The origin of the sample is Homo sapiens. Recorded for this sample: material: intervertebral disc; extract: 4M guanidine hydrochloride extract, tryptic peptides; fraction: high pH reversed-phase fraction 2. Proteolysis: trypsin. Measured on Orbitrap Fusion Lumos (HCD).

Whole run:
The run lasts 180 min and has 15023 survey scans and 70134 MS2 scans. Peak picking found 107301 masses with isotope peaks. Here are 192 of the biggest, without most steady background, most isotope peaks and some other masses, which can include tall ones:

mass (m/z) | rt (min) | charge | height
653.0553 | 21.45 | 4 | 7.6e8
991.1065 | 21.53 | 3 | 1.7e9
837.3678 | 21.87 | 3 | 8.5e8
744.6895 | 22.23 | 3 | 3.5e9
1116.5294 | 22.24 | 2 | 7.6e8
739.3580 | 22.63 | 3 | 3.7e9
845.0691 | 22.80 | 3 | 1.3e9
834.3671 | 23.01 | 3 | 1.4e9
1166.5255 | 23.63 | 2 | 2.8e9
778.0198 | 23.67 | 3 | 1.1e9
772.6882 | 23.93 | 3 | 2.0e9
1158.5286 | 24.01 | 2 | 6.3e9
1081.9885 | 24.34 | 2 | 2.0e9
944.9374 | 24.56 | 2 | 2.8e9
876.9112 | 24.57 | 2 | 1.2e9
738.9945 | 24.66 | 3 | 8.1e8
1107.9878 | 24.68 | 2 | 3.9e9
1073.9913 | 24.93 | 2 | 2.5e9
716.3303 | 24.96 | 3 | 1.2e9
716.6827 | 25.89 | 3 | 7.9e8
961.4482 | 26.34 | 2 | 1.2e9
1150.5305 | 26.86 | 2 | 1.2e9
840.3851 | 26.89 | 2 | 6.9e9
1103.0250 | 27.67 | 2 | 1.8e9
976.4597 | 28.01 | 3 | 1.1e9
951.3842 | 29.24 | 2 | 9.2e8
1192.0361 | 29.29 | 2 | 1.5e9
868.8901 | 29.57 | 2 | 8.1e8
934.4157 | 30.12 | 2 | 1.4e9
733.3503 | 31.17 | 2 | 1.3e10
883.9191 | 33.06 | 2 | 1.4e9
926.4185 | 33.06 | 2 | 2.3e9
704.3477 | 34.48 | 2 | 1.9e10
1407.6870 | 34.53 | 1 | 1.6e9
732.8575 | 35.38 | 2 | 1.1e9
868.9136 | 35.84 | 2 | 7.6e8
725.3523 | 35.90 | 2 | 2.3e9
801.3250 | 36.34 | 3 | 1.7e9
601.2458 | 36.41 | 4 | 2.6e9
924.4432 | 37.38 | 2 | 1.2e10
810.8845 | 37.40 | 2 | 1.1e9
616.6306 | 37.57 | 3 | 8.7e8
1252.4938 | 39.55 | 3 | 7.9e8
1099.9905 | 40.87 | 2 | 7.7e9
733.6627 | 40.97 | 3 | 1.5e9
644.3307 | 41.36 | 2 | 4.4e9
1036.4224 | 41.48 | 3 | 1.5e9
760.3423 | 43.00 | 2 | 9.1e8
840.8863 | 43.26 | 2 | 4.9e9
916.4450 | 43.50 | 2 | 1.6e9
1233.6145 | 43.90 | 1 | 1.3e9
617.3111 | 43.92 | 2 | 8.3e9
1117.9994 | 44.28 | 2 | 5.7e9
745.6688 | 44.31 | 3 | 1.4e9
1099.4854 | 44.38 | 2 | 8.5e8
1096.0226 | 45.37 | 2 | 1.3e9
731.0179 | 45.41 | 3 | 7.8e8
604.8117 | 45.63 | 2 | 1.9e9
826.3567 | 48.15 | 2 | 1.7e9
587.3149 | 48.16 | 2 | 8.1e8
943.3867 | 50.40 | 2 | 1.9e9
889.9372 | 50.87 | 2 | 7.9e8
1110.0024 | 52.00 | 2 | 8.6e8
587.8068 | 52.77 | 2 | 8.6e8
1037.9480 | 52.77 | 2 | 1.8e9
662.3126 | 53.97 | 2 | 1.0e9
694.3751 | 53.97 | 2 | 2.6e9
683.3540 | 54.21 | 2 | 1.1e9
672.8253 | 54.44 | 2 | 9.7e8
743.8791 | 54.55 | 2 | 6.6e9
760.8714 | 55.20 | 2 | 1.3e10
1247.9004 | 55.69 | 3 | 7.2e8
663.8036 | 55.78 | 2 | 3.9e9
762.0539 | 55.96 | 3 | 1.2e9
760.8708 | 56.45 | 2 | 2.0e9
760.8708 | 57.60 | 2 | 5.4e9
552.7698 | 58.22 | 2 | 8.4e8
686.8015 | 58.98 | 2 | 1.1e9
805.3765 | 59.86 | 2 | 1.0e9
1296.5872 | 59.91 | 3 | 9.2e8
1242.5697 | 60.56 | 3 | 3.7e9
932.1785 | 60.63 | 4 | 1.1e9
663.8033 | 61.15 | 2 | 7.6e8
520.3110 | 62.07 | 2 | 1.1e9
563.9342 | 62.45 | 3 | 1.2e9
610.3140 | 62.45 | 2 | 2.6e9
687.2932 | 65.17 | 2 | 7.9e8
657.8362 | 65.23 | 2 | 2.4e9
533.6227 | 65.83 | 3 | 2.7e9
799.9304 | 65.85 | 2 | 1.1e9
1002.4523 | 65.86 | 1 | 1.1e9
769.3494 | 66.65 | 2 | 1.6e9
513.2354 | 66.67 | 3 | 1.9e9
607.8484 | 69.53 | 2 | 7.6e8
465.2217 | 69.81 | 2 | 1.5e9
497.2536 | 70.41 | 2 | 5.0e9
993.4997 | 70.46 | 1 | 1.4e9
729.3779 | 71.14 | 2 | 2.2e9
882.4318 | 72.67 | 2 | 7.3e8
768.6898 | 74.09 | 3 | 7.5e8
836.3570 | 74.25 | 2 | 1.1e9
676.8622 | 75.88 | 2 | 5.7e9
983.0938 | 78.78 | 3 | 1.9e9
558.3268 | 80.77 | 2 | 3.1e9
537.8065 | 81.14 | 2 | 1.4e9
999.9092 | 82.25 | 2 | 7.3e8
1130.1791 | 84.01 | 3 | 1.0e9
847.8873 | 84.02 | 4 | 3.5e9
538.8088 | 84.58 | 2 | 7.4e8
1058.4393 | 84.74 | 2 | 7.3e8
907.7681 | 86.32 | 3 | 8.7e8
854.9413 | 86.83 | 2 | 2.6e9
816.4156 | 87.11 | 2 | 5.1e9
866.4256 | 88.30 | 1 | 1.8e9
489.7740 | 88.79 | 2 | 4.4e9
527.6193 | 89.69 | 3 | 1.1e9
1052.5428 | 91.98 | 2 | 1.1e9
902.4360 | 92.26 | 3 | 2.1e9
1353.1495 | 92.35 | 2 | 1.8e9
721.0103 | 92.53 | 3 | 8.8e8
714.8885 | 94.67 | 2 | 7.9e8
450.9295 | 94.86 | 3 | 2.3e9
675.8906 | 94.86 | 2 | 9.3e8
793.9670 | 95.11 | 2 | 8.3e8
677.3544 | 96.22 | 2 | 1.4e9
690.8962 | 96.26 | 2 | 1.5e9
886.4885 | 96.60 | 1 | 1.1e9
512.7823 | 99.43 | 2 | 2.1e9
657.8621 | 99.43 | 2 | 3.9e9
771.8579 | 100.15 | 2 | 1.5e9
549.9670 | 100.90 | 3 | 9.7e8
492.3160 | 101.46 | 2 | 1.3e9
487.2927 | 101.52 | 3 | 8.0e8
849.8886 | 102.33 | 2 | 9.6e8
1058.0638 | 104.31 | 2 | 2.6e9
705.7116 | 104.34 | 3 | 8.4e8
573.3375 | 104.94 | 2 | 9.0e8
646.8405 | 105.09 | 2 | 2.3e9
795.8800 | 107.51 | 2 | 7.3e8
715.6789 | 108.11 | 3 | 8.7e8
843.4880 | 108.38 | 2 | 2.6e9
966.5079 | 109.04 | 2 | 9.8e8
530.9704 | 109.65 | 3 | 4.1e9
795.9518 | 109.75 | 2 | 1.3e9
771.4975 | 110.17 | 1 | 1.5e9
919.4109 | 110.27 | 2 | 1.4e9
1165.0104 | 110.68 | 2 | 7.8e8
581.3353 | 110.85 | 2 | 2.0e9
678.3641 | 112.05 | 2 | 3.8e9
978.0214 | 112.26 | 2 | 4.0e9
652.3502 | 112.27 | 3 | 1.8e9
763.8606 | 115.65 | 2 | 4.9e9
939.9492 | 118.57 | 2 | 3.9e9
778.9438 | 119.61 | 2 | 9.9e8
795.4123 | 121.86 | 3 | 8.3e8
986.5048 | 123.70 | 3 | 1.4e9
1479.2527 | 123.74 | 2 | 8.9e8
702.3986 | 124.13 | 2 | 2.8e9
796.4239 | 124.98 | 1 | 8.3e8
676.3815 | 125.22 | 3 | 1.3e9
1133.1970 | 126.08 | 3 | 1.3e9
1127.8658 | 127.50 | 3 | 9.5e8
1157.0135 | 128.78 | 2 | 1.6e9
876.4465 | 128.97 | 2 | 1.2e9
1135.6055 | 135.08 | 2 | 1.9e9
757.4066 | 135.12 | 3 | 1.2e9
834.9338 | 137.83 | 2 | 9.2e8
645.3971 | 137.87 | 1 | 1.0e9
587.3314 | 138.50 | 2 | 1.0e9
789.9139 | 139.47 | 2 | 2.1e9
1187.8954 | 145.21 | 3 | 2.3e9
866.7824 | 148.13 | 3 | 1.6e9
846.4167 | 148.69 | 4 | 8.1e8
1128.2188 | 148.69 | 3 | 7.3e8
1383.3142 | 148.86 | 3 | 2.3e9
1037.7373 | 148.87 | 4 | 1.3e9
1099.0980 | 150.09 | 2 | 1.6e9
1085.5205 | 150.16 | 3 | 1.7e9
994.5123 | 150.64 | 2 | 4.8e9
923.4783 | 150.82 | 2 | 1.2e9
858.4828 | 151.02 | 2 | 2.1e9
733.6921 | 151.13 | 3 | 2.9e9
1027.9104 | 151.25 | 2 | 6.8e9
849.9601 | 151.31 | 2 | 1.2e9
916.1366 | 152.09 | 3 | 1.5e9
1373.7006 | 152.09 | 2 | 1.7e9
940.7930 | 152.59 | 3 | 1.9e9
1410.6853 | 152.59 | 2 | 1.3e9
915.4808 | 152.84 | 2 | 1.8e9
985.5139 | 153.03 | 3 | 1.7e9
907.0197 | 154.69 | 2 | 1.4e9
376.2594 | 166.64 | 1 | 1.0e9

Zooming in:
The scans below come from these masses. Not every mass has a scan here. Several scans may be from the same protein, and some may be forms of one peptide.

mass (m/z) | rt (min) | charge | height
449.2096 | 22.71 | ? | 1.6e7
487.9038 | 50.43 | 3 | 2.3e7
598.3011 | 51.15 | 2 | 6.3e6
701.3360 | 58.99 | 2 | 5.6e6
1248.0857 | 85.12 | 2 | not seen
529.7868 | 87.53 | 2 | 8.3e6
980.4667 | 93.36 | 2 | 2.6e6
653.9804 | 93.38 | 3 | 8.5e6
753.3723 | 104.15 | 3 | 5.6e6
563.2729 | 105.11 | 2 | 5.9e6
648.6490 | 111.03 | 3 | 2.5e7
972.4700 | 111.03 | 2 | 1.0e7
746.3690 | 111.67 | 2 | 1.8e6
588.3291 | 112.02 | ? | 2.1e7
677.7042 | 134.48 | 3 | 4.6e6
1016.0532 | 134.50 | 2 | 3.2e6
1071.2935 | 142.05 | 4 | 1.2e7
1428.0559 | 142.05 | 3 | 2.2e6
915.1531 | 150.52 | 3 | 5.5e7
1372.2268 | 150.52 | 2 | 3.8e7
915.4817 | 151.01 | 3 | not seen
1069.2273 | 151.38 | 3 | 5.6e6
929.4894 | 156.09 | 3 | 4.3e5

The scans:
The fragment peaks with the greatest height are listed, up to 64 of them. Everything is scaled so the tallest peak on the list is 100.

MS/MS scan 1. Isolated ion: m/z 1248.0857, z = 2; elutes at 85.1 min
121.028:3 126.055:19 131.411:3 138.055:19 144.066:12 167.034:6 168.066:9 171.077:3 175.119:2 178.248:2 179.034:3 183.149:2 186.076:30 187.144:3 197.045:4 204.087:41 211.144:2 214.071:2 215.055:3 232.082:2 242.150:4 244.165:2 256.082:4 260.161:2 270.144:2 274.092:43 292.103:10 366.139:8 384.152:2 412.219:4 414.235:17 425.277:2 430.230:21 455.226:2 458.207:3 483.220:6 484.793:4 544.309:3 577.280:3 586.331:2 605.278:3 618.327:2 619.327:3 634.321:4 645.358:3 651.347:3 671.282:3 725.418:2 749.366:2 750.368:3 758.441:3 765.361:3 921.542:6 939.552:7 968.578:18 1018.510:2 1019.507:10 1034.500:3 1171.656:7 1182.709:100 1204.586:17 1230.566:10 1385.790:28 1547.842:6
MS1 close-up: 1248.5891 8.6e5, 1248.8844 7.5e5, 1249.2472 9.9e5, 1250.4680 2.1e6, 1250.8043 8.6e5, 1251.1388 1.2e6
Proposed peptide: TLPILTTQAPK, carrying O-linked sugar of composition HexNAc2Hex2NeuAc2 (+1312.455 Da) at an undetermined site (strong)
Peak identities: Y0 at 1182.709, NeuAc-H2O oxonium at 274.092, HexNAc oxonium at 204.087, HexNAc-H2O oxonium at 186.076, Y1 at 1385.790, HexNAc fragment oxonium at 138.055, y9 at 968.578, HexNAc fragment oxonium at 144.066, NeuAc oxonium at 292.103, HexNAc-2H2O oxonium at 168.066, HexHexNAc oxonium at 366.139, b9 at 939.552, b9-H2O at 921.542, y9(2+) at 484.793, a2 at 187.144, y5 at 544.309, y7 at 758.441, y6 at 645.358, internal LP-CO at 183.149, y2 at 244.165, internal LP at 211.144, b4 at 425.277

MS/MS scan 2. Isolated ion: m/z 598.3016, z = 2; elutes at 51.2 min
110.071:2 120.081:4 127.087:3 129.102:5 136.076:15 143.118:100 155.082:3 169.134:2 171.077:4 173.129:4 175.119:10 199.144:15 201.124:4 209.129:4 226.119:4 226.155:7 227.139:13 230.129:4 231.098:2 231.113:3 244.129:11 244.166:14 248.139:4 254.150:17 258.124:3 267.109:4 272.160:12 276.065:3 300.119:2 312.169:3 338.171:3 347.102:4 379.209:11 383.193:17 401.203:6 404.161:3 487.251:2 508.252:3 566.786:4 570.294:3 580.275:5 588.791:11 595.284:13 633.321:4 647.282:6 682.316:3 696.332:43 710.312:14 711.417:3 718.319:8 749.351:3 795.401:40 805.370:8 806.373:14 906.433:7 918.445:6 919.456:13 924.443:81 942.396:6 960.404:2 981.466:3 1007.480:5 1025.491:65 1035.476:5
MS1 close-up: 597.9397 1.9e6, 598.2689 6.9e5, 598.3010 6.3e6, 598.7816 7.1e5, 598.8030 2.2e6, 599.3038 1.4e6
Proposed peptide: [Carbamidomethyl]-ITEVTSEGFR (moderate)
Peak identities: a1 at 143.118, y8 at 924.443, y9 at 1025.491, y6 at 696.332, y7 at 795.401, b2-H2O at 254.150, b3-H2O at 383.193, a2 at 244.166, y5 at 595.284, b2 at 272.160, y3 at 379.209, y1 at 175.119, y8-H2O at 906.433, b3 at 401.203, y9-H2O at 1007.480, internal VT-CO at 173.129, internal VT at 201.124, imm F at 120.081, y4 at 508.252, internal TE at 231.098

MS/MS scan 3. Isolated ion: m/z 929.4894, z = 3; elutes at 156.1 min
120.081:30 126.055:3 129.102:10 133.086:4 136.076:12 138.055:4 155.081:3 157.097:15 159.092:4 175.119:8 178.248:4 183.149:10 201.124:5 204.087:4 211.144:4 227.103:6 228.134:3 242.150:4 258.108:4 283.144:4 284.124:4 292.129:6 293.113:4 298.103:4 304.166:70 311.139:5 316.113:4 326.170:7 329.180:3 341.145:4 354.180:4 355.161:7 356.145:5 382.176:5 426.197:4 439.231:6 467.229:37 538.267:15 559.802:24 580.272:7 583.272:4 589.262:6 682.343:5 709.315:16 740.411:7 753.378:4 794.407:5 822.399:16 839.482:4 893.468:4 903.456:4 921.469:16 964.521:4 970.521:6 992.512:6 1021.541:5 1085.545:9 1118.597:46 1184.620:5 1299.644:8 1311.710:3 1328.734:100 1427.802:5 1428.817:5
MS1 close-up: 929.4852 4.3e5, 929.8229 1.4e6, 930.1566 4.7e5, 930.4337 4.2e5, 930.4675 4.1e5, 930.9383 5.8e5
Proposed peptide: [Carbamyl]-LFYAPAAGGPEELVPIPGNTNYAILR (weak)
Peak identities: y12 at 1328.734, b2 at 304.166, y10 at 1118.597, b3 at 467.229, imm F at 120.081, y10(2+) at 559.802, b1 at 157.097, b4 at 538.267, imm Y at 136.076, a1 at 129.102, internal PI-CO at 183.149, y1 at 175.119, internal PE at 227.103, a3 at 439.231, y9 at 1021.541, y13 M+1 at 1428.817, internal PEE at 356.145, y13 at 1427.802, internal FY at 311.139, internal FYA at 382.176, internal FY-CO at 283.144, internal PAAGG at 354.180, y8 at 964.521, internal PI at 211.144, internal GPE at 284.124, internal GGPE at 341.145, internal GP at 155.081, y12-NH3 at 1311.710

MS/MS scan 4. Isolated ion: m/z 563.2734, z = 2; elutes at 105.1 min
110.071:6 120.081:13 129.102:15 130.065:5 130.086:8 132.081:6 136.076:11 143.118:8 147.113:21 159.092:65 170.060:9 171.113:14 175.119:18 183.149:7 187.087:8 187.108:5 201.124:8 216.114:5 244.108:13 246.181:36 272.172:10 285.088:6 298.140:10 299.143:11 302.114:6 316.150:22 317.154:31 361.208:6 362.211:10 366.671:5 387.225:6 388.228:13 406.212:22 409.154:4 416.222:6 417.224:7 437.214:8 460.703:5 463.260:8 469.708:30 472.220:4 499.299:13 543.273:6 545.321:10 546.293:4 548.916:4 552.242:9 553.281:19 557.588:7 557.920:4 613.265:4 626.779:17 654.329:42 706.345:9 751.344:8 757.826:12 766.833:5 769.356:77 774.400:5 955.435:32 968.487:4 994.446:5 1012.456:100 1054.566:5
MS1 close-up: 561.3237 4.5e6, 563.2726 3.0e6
Proposed peptide: IGWDTFC[Carbamidomethyl]VK (very strong)
Peak identities: y8 at 1012.456, y6 at 769.356, imm W at 159.092, y5 at 654.329, y2 at 246.181, y7 at 955.435, y7-NH3(2+) at 469.708, y3 at 406.212, y1 at 147.113, y4 at 553.281, y1-H2O at 129.102, b2 at 171.113, imm F at 120.081, internal GW at 244.108, a2 at 143.118, y6-H2O at 751.344, y1-NH3 at 130.086, internal WD at 302.114, internal GW-CO at 216.114, y8-H2O at 994.446, b4 at 472.220, internal TFC[Carbamidomethyl] at 409.154

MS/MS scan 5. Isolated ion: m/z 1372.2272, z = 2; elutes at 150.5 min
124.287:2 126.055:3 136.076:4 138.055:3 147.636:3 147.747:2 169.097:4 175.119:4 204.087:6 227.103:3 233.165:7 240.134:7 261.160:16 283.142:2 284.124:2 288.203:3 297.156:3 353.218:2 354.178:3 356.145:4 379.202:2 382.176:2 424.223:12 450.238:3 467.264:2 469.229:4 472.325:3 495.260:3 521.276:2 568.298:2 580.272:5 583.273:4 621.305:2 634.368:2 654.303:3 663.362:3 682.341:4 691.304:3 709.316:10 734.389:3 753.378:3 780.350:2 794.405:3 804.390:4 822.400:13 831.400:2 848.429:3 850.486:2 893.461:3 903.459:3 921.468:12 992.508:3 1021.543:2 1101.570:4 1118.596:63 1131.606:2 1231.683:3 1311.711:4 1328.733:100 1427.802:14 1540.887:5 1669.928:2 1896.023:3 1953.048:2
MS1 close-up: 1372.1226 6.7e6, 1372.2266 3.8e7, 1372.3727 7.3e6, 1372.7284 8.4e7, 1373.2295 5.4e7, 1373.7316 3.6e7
Proposed peptide: LFYAPAAGGPEELVPIPGNTNYAILR (very strong)
Peak identities: y12 at 1328.733, y10 at 1118.596, b2 at 261.160, y13 at 1427.802, b3 at 424.223, internal APA at 240.134, a2 at 233.165, y14 at 1540.887, imm Y at 136.076, internal PEEL at 469.229, y1 at 175.119, y10-NH3 at 1101.570, internal AP at 169.097, internal PEE at 356.145, y12-NH3 at 1311.711, y2 at 288.203, b4 at 495.260, internal PAAGG at 354.178, y17 at 1896.023, b7 at 734.389, internal PAAG at 297.156, b9 at 848.429, y11 at 1231.683, internal PE at 227.103, y4 at 472.325, a4 at 467.264, y7 at 850.486, y15 at 1669.928, internal FYA at 382.176, y9 at 1021.543, internal PEELV at 568.298, y18 at 1953.048, internal GPE at 284.124, internal AGGP at 283.142

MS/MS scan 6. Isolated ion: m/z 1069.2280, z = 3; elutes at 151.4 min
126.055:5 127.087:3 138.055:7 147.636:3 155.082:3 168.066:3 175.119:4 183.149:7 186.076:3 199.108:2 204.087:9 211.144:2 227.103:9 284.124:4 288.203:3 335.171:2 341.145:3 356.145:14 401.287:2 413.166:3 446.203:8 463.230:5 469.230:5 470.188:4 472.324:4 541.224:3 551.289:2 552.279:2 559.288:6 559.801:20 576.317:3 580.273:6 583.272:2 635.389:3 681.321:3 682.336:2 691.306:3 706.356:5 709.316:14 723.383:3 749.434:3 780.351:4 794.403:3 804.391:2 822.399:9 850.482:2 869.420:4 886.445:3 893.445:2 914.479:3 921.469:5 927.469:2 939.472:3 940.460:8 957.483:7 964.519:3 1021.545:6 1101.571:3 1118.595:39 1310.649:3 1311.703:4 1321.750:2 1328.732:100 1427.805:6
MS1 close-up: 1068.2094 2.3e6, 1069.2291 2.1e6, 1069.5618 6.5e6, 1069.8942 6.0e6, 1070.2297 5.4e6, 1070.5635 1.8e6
Relative to scan 5, the neutral mass is about 462.22 Da heavier. Shared peaks include scan 5's y1, y2, y4, y7, y9, y10, y12 and y13. Moved by the same mass: that scan's b2 to 723.383 (b5 here), b3 to 886.445 (b6 here), b4 to 957.483 (b7 here), b9 to 1310.649 (b12 here).
Proposed peptide: QYK[Carbamyl]LFYAPAAGGPEELVPIPGNTNYAILR (moderate); alternatively [Carbamyl]-QYKLFYAPAAGGPEELVPIPGNTNYAILR (very weak)
The fragments leave the site open.
Peak identities under the best match: y12 at 1328.732, y10 at 1118.595, y10(2+) at 559.801, internal PEE at 356.145, internal PE at 227.103, b3-NH3 at 446.203, b7-NH3 at 940.460, internal PI-CO at 183.149, b7 at 957.483, y13 at 1427.805, b4-NH3 at 559.288, y9 at 1021.545, b3 at 463.230, b5-NH3 at 706.356, internal PEEL at 469.230, y1 at 175.119, b6-NH3 at 869.420, y12-NH3 at 1311.703, internal GPE at 284.124, y4 at 472.324, b4 at 576.317, b17(2+) at 939.472, y6 at 749.434, internal GP-CO at 127.087, y10-NH3 at 1101.571, internal GPEE at 413.166, b5 at 723.383, internal GGPE at 341.145, y8 at 964.519, internal GP at 155.082, b6 at 886.445, b12 at 1310.649, y2 at 288.203, y5 at 635.389, y10-NH3(2+) at 551.289, internal PI at 211.144, y7 at 850.482, internal PE-CO at 199.108, internal YK[Carbamyl] at 335.171, y3 at 401.287

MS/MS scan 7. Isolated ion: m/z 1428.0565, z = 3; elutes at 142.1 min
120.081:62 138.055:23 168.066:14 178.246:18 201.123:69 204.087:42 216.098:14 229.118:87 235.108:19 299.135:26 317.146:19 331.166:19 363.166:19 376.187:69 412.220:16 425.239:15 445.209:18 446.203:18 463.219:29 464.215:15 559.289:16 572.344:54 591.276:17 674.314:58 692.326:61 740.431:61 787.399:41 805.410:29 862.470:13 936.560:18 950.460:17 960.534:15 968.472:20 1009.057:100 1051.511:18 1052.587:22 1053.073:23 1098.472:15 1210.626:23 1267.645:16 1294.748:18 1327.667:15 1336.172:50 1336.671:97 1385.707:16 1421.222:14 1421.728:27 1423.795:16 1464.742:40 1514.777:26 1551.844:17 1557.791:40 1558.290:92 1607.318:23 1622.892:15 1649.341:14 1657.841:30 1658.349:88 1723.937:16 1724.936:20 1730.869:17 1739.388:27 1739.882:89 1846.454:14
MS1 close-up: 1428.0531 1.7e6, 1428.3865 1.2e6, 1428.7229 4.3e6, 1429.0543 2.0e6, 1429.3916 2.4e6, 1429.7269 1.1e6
Proposed peptide: DLFSQTLYTVSVSAVHDEGESPPVTAQETTRPVPAPTNLK (very strong)
Peak identities: y19(2+) at 1009.057, b12-H2O at 1336.671, y30(2+) M+1 at 1558.290, y33(2+) M+1 at 1739.882, y32(2+) M+1 at 1658.349, b2 at 229.118, a2 at 201.123, b3 at 376.187, imm F at 120.081, b6 at 692.326, y7 at 740.431, b6-H2O at 674.314, y5 at 572.344, y25(2+) at 1336.172, b7-H2O at 787.399, y30(2+) at 1557.791, y28(2+) at 1464.742, y32(2+) at 1657.841, b7 at 805.410, b4 at 463.219, y33(2+) at 1739.388, y27(2+) M+1 at 1421.728, internal SQT-H2O at 299.135, y31(2+) at 1607.318, b8 at 968.472, y16 M+1 at 1724.936, internal SQT at 317.146, internal FS at 235.108, internal FSQ at 363.166, y9 at 936.560, b9-H2O at 1051.511, b4-H2O at 445.209, y12 at 1294.748, b16-H2O at 1730.869, b8-H2O at 950.460, b5 at 591.276, y14 at 1551.844, y24(2+) at 1267.645, y26(2+) at 1385.707, y16 at 1723.937, y13 at 1423.795, y18(2+) at 960.534, y15 at 1622.892, y25-NH3(2+) at 1327.667, internal FSQT at 464.215, internal SQ at 216.098, y35(2+) at 1846.454, y32-NH3(2+) at 1649.341, y27(2+) at 1421.222, y16(2+) at 862.470

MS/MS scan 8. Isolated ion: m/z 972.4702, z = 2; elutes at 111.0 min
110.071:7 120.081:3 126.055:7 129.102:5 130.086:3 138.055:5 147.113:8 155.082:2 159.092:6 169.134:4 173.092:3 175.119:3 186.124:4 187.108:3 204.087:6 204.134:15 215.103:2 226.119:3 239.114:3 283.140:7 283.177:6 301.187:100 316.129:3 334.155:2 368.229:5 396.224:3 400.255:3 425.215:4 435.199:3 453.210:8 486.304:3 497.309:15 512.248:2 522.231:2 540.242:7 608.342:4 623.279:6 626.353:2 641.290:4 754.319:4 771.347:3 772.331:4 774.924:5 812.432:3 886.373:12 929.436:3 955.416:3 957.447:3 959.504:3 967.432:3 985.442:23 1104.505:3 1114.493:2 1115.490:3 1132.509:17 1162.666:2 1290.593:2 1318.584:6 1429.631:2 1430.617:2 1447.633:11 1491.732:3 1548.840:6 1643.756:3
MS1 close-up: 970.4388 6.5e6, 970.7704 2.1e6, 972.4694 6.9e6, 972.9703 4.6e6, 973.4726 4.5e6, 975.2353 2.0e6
Proposed peptide: DVTHSTMNVFWEPVPGK (very strong)
Peak identities: y3 at 301.187, b9 at 985.442, b10 at 1132.509, y5 at 497.309, y2 at 204.134, b8 at 886.373, b12 at 1447.633, y1 at 147.113, b4 at 453.210, b5 at 540.242, imm H at 110.071, imm W at 159.092, b6-H2O at 623.279, b11 at 1318.584, y3-H2O at 283.177, y1-H2O at 129.102, a4 at 425.215, b7-H2O at 754.319, y6-H2O at 608.342, b7 at 772.331, b6 at 641.290, y2-H2O at 186.124, a2 at 187.108, b4-H2O at 435.199, y8 at 959.504, a9 at 957.447, y13 at 1491.732, internal WE at 316.129, b14 at 1643.756, b9-H2O at 967.432, y1-NH3 at 130.086, internal TH at 239.114, imm F at 120.081, y7 at 812.432, y4 at 400.255, b10-NH3 at 1115.490, internal PG at 155.082, b5-H2O at 522.231, b12-H2O at 1429.631, b12-NH3 at 1430.617, b10-H2O at 1114.493, internal FW at 334.155, a5 at 512.248, a11 at 1290.593, y6 at 626.353, b2 at 215.103

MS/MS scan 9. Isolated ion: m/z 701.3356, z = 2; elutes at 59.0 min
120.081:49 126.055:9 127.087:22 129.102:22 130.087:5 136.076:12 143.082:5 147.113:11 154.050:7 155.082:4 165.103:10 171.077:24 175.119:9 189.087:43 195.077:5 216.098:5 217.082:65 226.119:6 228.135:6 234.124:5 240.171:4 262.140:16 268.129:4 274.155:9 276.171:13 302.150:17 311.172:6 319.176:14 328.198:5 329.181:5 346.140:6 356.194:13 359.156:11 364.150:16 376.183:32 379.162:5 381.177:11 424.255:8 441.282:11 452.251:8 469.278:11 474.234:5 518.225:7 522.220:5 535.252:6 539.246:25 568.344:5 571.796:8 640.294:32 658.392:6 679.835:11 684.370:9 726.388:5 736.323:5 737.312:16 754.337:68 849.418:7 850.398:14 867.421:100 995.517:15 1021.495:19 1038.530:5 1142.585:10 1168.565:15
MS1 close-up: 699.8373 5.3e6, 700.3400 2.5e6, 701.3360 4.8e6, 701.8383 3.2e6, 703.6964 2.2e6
Proposed peptide: SEFK[Carbamyl]LNTYNDK (strong)
Peak identities: y7 at 867.421, y6 at 754.337, b2 at 217.082, imm F at 120.081, a2 at 189.087, y5 at 640.294, y3 at 376.183, y4 at 539.246, y1-H2O at 129.102, y8-NH3 at 1021.495, y6-NH3 at 737.312, y2 at 262.140, b3 at 364.150, y9-NH3 at 1168.565, y7-NH3 at 850.398, internal FK[Carbamyl] at 319.176, imm Y at 136.076, y3-NH3 at 359.156, y1 at 147.113, b4-NH3 at 518.225, y7-H2O at 849.418, internal LNT-H2O at 311.172, internal LN at 228.135, b3-H2O at 346.140, b4 at 535.252, y6-H2O at 736.323, internal NT at 216.098, y8 at 1038.530, y1-NH3 at 130.087, internal LNT at 329.181, y4-NH3 at 522.220, internal NTY at 379.162

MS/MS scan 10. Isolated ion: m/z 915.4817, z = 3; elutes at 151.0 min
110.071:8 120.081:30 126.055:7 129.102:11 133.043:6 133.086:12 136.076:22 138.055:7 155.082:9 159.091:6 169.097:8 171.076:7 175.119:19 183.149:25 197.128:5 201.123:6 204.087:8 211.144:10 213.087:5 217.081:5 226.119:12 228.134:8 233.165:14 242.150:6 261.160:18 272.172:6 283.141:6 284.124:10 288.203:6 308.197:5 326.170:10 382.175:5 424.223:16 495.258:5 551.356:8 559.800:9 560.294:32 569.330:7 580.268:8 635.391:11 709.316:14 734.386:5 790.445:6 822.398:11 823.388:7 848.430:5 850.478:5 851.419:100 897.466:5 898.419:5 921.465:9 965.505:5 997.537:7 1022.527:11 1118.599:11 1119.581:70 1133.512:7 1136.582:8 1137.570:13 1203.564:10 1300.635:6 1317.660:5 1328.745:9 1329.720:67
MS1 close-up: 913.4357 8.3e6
Against scan 5, this peptide measures about 0.98 Da heavier. Recurring here: scan 5's b2, b3, b4, b7, b9, y1, y2 and y7. Shifted by that mass: scan 5's y9 to 1022.527, y10 to 1119.581, y12 to 1329.720.
Proposed peptide: LFYAPAAGGPEELVPIPGN[Deamidated]TNYAILR (strong); alternatively LFYAPAAGGPEELVPIPGNTN[Deamidated]YAILR (very weak)
The fragments leave the site open.
Peak identities under the best match: y10 at 1119.581, y12 at 1329.720, y10(2+) at 560.294, imm F at 120.081, internal PI-CO at 183.149, imm Y at 136.076, y1 at 175.119, b2 at 261.160, b3 at 424.223, a2 at 233.165, y5 at 635.391, y9 at 1022.527, internal GPE at 284.124, internal PI at 211.144, b12 at 1203.564, internal GP at 155.082, internal AP at 169.097, y2 at 288.203, internal AGGP at 283.141, y7 at 850.478, b7 at 734.386, internal FYA at 382.175, b9 at 848.430, internal PIP at 308.197, y8 at 965.505, internal VP at 197.128, internal N[Deamidated]T at 217.081, b4 at 495.258

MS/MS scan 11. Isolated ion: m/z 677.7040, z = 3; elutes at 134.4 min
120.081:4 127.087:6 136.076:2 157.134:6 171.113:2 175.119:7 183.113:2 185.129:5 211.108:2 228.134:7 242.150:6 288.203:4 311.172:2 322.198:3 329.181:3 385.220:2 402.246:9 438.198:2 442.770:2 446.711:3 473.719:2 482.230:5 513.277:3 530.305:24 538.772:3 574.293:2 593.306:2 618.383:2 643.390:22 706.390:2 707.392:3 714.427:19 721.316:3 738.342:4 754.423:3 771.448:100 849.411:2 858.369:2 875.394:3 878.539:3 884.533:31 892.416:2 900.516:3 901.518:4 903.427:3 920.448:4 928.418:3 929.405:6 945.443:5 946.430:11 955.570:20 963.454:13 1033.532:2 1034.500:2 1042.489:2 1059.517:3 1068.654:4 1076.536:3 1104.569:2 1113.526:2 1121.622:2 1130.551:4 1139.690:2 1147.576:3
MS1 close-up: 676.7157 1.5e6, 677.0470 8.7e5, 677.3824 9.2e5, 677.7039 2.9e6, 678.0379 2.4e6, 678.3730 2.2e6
Proposed peptide: LNTYNDK[Carbamyl]ALALGALQNIR (strong)
Peak identities: y7 at 771.448, y8 at 884.533, y4 at 530.305, y5 at 643.390, y9 at 955.570, y6 at 714.427, b8 at 963.454, b8-NH3 at 946.430, y3 at 402.246, y1 at 175.119, b2 at 228.134, internal LQ at 242.150, internal AL-CO at 157.134, b8-H2O at 945.443, internal AL at 185.129, b8(2+) at 482.230, y10 at 1068.654, b10-NH3 at 1130.551, y2 at 288.203, y7-NH3 at 754.423, b7-NH3 at 875.394, b9-NH3 at 1059.517, b10 at 1147.576, b9 at 1076.536, y4-NH3 at 513.277, b7(2+) at 446.711, b6 at 721.316, b3 at 329.181, b9(2+) at 538.772, y5(2+) at 322.198, b7 at 892.416, imm Y at 136.076, internal LG at 171.113, y11 at 1139.690, y8(2+) at 442.770, b10(2+) at 574.293, b2-NH3 at 211.108, y3-NH3 at 385.220, b7-NH3(2+) at 438.198, b8-NH3(2+) at 473.719, b3-H2O at 311.172

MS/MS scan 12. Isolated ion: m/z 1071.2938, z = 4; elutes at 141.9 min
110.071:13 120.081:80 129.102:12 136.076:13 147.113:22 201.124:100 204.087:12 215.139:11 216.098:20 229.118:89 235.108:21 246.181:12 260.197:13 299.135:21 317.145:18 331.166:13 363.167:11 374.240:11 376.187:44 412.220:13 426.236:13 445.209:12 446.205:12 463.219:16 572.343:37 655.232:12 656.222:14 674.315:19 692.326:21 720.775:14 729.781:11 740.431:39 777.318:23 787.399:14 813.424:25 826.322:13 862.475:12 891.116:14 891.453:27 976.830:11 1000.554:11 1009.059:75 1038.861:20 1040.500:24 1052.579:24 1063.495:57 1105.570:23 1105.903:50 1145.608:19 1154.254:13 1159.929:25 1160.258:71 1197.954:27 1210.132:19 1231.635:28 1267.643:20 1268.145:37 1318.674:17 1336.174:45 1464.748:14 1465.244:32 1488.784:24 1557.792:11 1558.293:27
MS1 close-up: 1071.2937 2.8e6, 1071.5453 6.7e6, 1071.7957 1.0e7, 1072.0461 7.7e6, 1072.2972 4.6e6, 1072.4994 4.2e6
The same neutral mass as scan 7, in a different charge state and at about the same time. Recurring here: scan 7's y5, y7, y16(2+), y19(2+), y24(2+), y25(2+), y28(2+) and y30(2+).
Proposed peptide: DLFSQTLYTVSVSAVHDEGESPPVTAQETTRPVPAPTNLK (very strong)
Peak identities: a2 at 201.124, b2 at 229.118, imm F at 120.081, y19(2+) at 1009.059, y33(3+) M+1 at 1160.258, y32(3+) M+1 at 1105.903, y25(2+) at 1336.174, b3 at 376.187, y7 at 740.431, y5 at 572.343, y24(2+) M+1 at 1268.145, y28(2+) M+1 at 1465.244, y30(2+) M+1 at 1558.293, y25(3+) M+1 at 891.453, y33(3+) at 1159.929, y20(2+) at 1052.579, y32(3+) at 1105.570, y1 at 147.113, internal SQT-H2O at 299.135, b6 at 692.326, internal FS at 235.108, y30(3+) at 1038.861, y24(2+) at 1267.643, internal SQ at 216.098, b6-H2O at 674.315, y22(2+) at 1145.608, y23(2+) at 1210.132, internal SQT at 317.145, b4 at 463.219, b7-H2O at 787.399, y28(2+) at 1464.748, y25(3+) at 891.116, internal PTNL at 426.236, imm H at 110.071, y2 at 260.197, imm Y at 136.076, y16(2+) at 862.475, y1-H2O at 129.102, b4-H2O at 445.209, y28(3+) at 976.830, y3 at 374.240, y30(2+) at 1557.792, internal TL at 215.139, internal FSQ at 363.167, y19-NH3(2+) at 1000.554

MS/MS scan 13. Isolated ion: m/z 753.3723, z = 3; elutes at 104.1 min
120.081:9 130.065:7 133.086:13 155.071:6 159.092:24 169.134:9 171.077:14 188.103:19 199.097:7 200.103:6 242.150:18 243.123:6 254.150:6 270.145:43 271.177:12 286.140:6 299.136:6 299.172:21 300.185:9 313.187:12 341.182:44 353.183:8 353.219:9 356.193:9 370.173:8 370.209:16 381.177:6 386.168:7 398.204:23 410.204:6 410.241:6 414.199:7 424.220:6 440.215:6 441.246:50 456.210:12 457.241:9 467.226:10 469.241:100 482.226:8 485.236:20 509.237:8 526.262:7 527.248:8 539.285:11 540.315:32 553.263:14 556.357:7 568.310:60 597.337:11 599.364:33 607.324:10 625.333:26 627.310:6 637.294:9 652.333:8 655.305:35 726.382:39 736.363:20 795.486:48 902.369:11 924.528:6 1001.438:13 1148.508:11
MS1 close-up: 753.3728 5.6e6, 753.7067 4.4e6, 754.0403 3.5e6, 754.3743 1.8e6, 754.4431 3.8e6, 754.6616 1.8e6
Proposed peptide: DVTHSTM[Oxidation]NVFWEPVPGK[Carbamyl]VR (weak)
Peak identities: y7 at 795.486, y5 at 599.364, imm W at 159.092, b9 at 1001.438, b10 at 1148.508, b8 at 902.369, y5(2+) at 300.185, imm F at 120.081, y8 at 924.528

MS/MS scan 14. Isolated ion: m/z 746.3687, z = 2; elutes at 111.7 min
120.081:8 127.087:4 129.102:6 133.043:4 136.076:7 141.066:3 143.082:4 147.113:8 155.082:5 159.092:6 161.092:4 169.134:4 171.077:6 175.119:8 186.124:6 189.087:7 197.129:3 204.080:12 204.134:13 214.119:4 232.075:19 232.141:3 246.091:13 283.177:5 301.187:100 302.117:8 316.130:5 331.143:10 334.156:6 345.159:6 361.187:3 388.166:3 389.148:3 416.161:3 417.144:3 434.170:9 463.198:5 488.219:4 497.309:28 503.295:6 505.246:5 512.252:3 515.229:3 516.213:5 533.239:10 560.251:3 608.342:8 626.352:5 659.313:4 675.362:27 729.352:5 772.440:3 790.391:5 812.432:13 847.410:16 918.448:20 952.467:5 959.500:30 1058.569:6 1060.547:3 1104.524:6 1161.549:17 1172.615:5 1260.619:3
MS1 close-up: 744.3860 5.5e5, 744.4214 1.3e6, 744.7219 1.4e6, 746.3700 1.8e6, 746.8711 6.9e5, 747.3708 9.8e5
Compared with scan 8, the neutral mass is about 452.20 Da lighter. The peaks in common include that scan's y1, y2, y3, y5, y6, y7 and y8. Shifted by that mass: scan 8's b6 to 189.087 (b2 here), b8 to 434.170 (b4 here), b9 to 533.239 (b5 here).
Proposed peptide: STMNVFWEPVPGK (very strong)
Peak identities: y3 at 301.187, y8 at 959.500, y5 at 497.309, internal MN at 246.091, y7 at 812.432, y2 at 204.134, b5 at 533.239, b4 at 434.170, y6-H2O at 608.342, b3-H2O at 302.117, imm F at 120.081, y1 at 147.113, b2 at 189.087, imm W at 159.092, y2-H2O at 186.124, y1-H2O at 129.102, b2-H2O at 171.077, y9 at 1058.569, internal MNV at 345.159, internal FW at 334.156, y6 at 626.352, b5-NH3 at 516.213, y10 at 1172.615, internal FWE at 463.198, y3-H2O at 283.177, internal WE at 316.130, internal PG at 155.082, a5 at 505.246, internal NV at 214.119, a2 at 161.092, internal PV-CO at 169.134, internal PG-CO at 127.087, b4-NH3 at 417.144, b4-H2O at 416.161, internal WEPV at 512.252, internal PV at 197.129, internal NVF at 361.187, b5-H2O at 515.229, internal FWEP at 560.251

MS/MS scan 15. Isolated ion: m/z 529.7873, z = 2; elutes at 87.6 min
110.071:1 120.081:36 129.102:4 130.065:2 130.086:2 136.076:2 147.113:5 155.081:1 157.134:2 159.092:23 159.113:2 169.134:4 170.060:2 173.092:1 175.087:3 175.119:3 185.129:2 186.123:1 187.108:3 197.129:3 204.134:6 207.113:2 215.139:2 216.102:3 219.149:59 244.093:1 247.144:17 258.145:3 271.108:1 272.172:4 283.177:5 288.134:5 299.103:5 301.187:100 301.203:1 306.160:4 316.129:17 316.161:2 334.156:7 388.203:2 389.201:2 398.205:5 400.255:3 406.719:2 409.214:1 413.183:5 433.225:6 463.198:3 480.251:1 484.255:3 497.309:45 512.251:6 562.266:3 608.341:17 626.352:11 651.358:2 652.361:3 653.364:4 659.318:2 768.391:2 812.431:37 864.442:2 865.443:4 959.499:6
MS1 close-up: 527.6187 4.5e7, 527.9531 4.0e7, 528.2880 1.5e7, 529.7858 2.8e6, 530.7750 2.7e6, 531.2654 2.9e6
Relative to scan 14, this peptide measures about 433.16 Da lighter. Shared peaks include scan 14's y1, y2, y3, y5, y6, y7 and y8.
Proposed peptide: VFWEPVPGK (very strong)
Peak identities: y3 at 301.187, a2 at 219.149, y5 at 497.309, y7 at 812.431, imm F at 120.081, imm W at 159.092, b2 at 247.144, y6-H2O at 608.341, internal WE at 316.129, y6 at 626.352, internal FW at 334.156, y8 at 959.499, b3 at 433.225, internal WEPV at 512.251, y2 at 204.134, internal WE-CO at 288.134, y3-H2O at 283.177, y1 at 147.113, y7-NH3(2+) at 398.205, internal WEP at 413.183, internal FW-CO at 306.160, internal PV-CO at 169.134, y1-H2O at 129.102, internal PV at 197.129, internal FWE at 463.198, b4 at 562.266, y2-NH3 at 187.108, y4 at 400.255, b5 at 659.318, y7(2+) at 406.719, y1-NH3 at 130.086, y2-H2O at 186.123, internal PG at 155.081, y8(2+) at 480.251

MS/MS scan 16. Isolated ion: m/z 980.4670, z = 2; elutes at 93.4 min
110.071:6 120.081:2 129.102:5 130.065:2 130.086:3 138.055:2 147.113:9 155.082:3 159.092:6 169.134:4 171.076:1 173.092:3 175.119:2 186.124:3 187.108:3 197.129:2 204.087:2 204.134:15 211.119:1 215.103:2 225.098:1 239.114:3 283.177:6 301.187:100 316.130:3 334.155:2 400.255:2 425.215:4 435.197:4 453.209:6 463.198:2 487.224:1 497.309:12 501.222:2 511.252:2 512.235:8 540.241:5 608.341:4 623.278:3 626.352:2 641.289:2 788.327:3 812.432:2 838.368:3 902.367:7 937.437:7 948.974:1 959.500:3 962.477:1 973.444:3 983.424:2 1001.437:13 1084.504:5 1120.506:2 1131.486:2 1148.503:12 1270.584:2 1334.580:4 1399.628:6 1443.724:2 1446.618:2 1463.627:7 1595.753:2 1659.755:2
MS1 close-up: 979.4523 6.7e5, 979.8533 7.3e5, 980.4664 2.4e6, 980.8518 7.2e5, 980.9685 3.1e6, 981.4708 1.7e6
Against scan 8, this peptide measures about 15.99 Da heavier. The peaks in common include scan 8's y1, y2, y3, y4, y5, y6, y7 and y8. Moved by the same mass: that scan's b7 to 788.327, b8 to 902.367, b9 to 1001.437, b10 to 1148.503, b11 to 1334.580.
Proposed peptide: DVTHSTM[Oxidation]NVFWEPVPGK (very strong)
Peak identities: y3 at 301.187, y2 at 204.134, b9 at 1001.437, y5 at 497.309, b10 at 1148.503, y1 at 147.113, b9-CH4SO at 937.437, b12 at 1463.627, b8 at 902.367, y3-H2O at 283.177, b4 at 453.209, imm W at 159.092, imm H at 110.071, b12-CH4SO at 1399.628, b10-CH4SO at 1084.504, y1-H2O at 129.102, b5 at 540.241, y6-H2O at 608.341, b4-H2O at 435.197, a4 at 425.215, internal PV-CO at 169.134, b11 at 1334.580, y2-H2O at 186.124, y1-NH3 at 130.086, a2 at 187.108, b6-H2O at 623.278, a9 at 973.444, internal PG at 155.082, b8-CH4SO at 838.368, b7 at 788.327, y8 at 959.500, internal TH at 239.114, internal WE at 316.130, b6 at 641.289, b14-CH4SO at 1595.753, y4 at 400.255, b11-CH4SO at 1270.584, imm F at 120.081, a10 at 1120.506, internal FW at 334.155, internal FWE at 463.198, y6 at 626.352, internal PV at 197.129, y7 at 812.432, b9(2+) at 501.222, b14 at 1659.755, b9-H2O at 983.424, b10-NH3 at 1131.486, b2 at 215.103, y13-CH4SO at 1443.724, internal HS at 225.098, internal TH-CO at 211.119

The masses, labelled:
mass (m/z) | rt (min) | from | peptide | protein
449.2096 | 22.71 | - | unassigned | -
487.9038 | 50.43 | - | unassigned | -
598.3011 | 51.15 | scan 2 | [Carbamidomethyl]-ITEVTSEGFR (uncertain) | COL12A1, if the peptide is right
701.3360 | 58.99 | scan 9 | SEFK[Carbamyl]LNTYNDK | COL12A1
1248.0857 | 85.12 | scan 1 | TLPILTTQAPK and O-linked sugar of composition HexNAc2Hex2NeuAc2 (+1312.455 Da), position not fixed by the fragments | COL12A1
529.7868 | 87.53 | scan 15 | VFWEPVPGK | COL12A1
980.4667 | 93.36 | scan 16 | DVTHSTM[Oxidation]NVFWEPVPGK | COL12A1
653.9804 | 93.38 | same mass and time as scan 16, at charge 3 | DVTHSTM[Oxidation]NVFWEPVPGK | COL12A1
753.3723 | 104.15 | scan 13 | DVTHSTM[Oxidation]NVFWEPVPGK[Carbamyl]VR (only a guess) | COL12A1, if the peptide is right
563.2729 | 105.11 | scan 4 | IGWDTFC[Carbamidomethyl]VK | COL12A1
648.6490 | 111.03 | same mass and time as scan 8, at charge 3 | DVTHSTMNVFWEPVPGK | COL12A1
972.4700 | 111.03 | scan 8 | DVTHSTMNVFWEPVPGK | COL12A1
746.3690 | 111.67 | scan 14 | STMNVFWEPVPGK | COL12A1
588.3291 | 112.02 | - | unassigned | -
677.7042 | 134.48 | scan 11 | LNTYNDK[Carbamyl]ALALGALQNIR | COL12A1
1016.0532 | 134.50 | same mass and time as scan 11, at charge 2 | LNTYNDK[Carbamyl]ALALGALQNIR | COL12A1
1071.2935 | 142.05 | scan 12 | DLFSQTLYTVSVSAVHDEGESPPVTAQETTRPVPAPTNLK | COL12A1
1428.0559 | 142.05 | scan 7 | DLFSQTLYTVSVSAVHDEGESPPVTAQETTRPVPAPTNLK | COL12A1
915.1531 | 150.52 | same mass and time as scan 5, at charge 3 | LFYAPAAGGPEELVPIPGNTNYAILR | COL12A1
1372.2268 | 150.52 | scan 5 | LFYAPAAGGPEELVPIPGNTNYAILR | COL12A1
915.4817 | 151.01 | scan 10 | LFYAPAAGGPEELVPIPGN[Deamidated]TNYAILR (site uncertain) | COL12A1
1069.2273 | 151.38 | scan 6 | QYK[Carbamyl]LFYAPAAGGPEELVPIPGNTNYAILR (site uncertain) | COL12A1
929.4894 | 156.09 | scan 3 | [Carbamyl]-LFYAPAAGGPEELVPIPGNTNYAILR (only a guess) | COL12A1, if the peptide is right

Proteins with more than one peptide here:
- Scans 1, 4, 5, 6, 7, 8, 9, 10, 11, 12, 14, 15 and 16: 10 peptides of Collagen alpha-1(XII) chain (COL12A1, Q99715). These scans cover residues 1576-1592, 1623-1662, 1743-1753, 1873-1901, 2215-2223 and 2374-2395 of its 3063 residues. Scans 2, 3 and 13 may belong here too.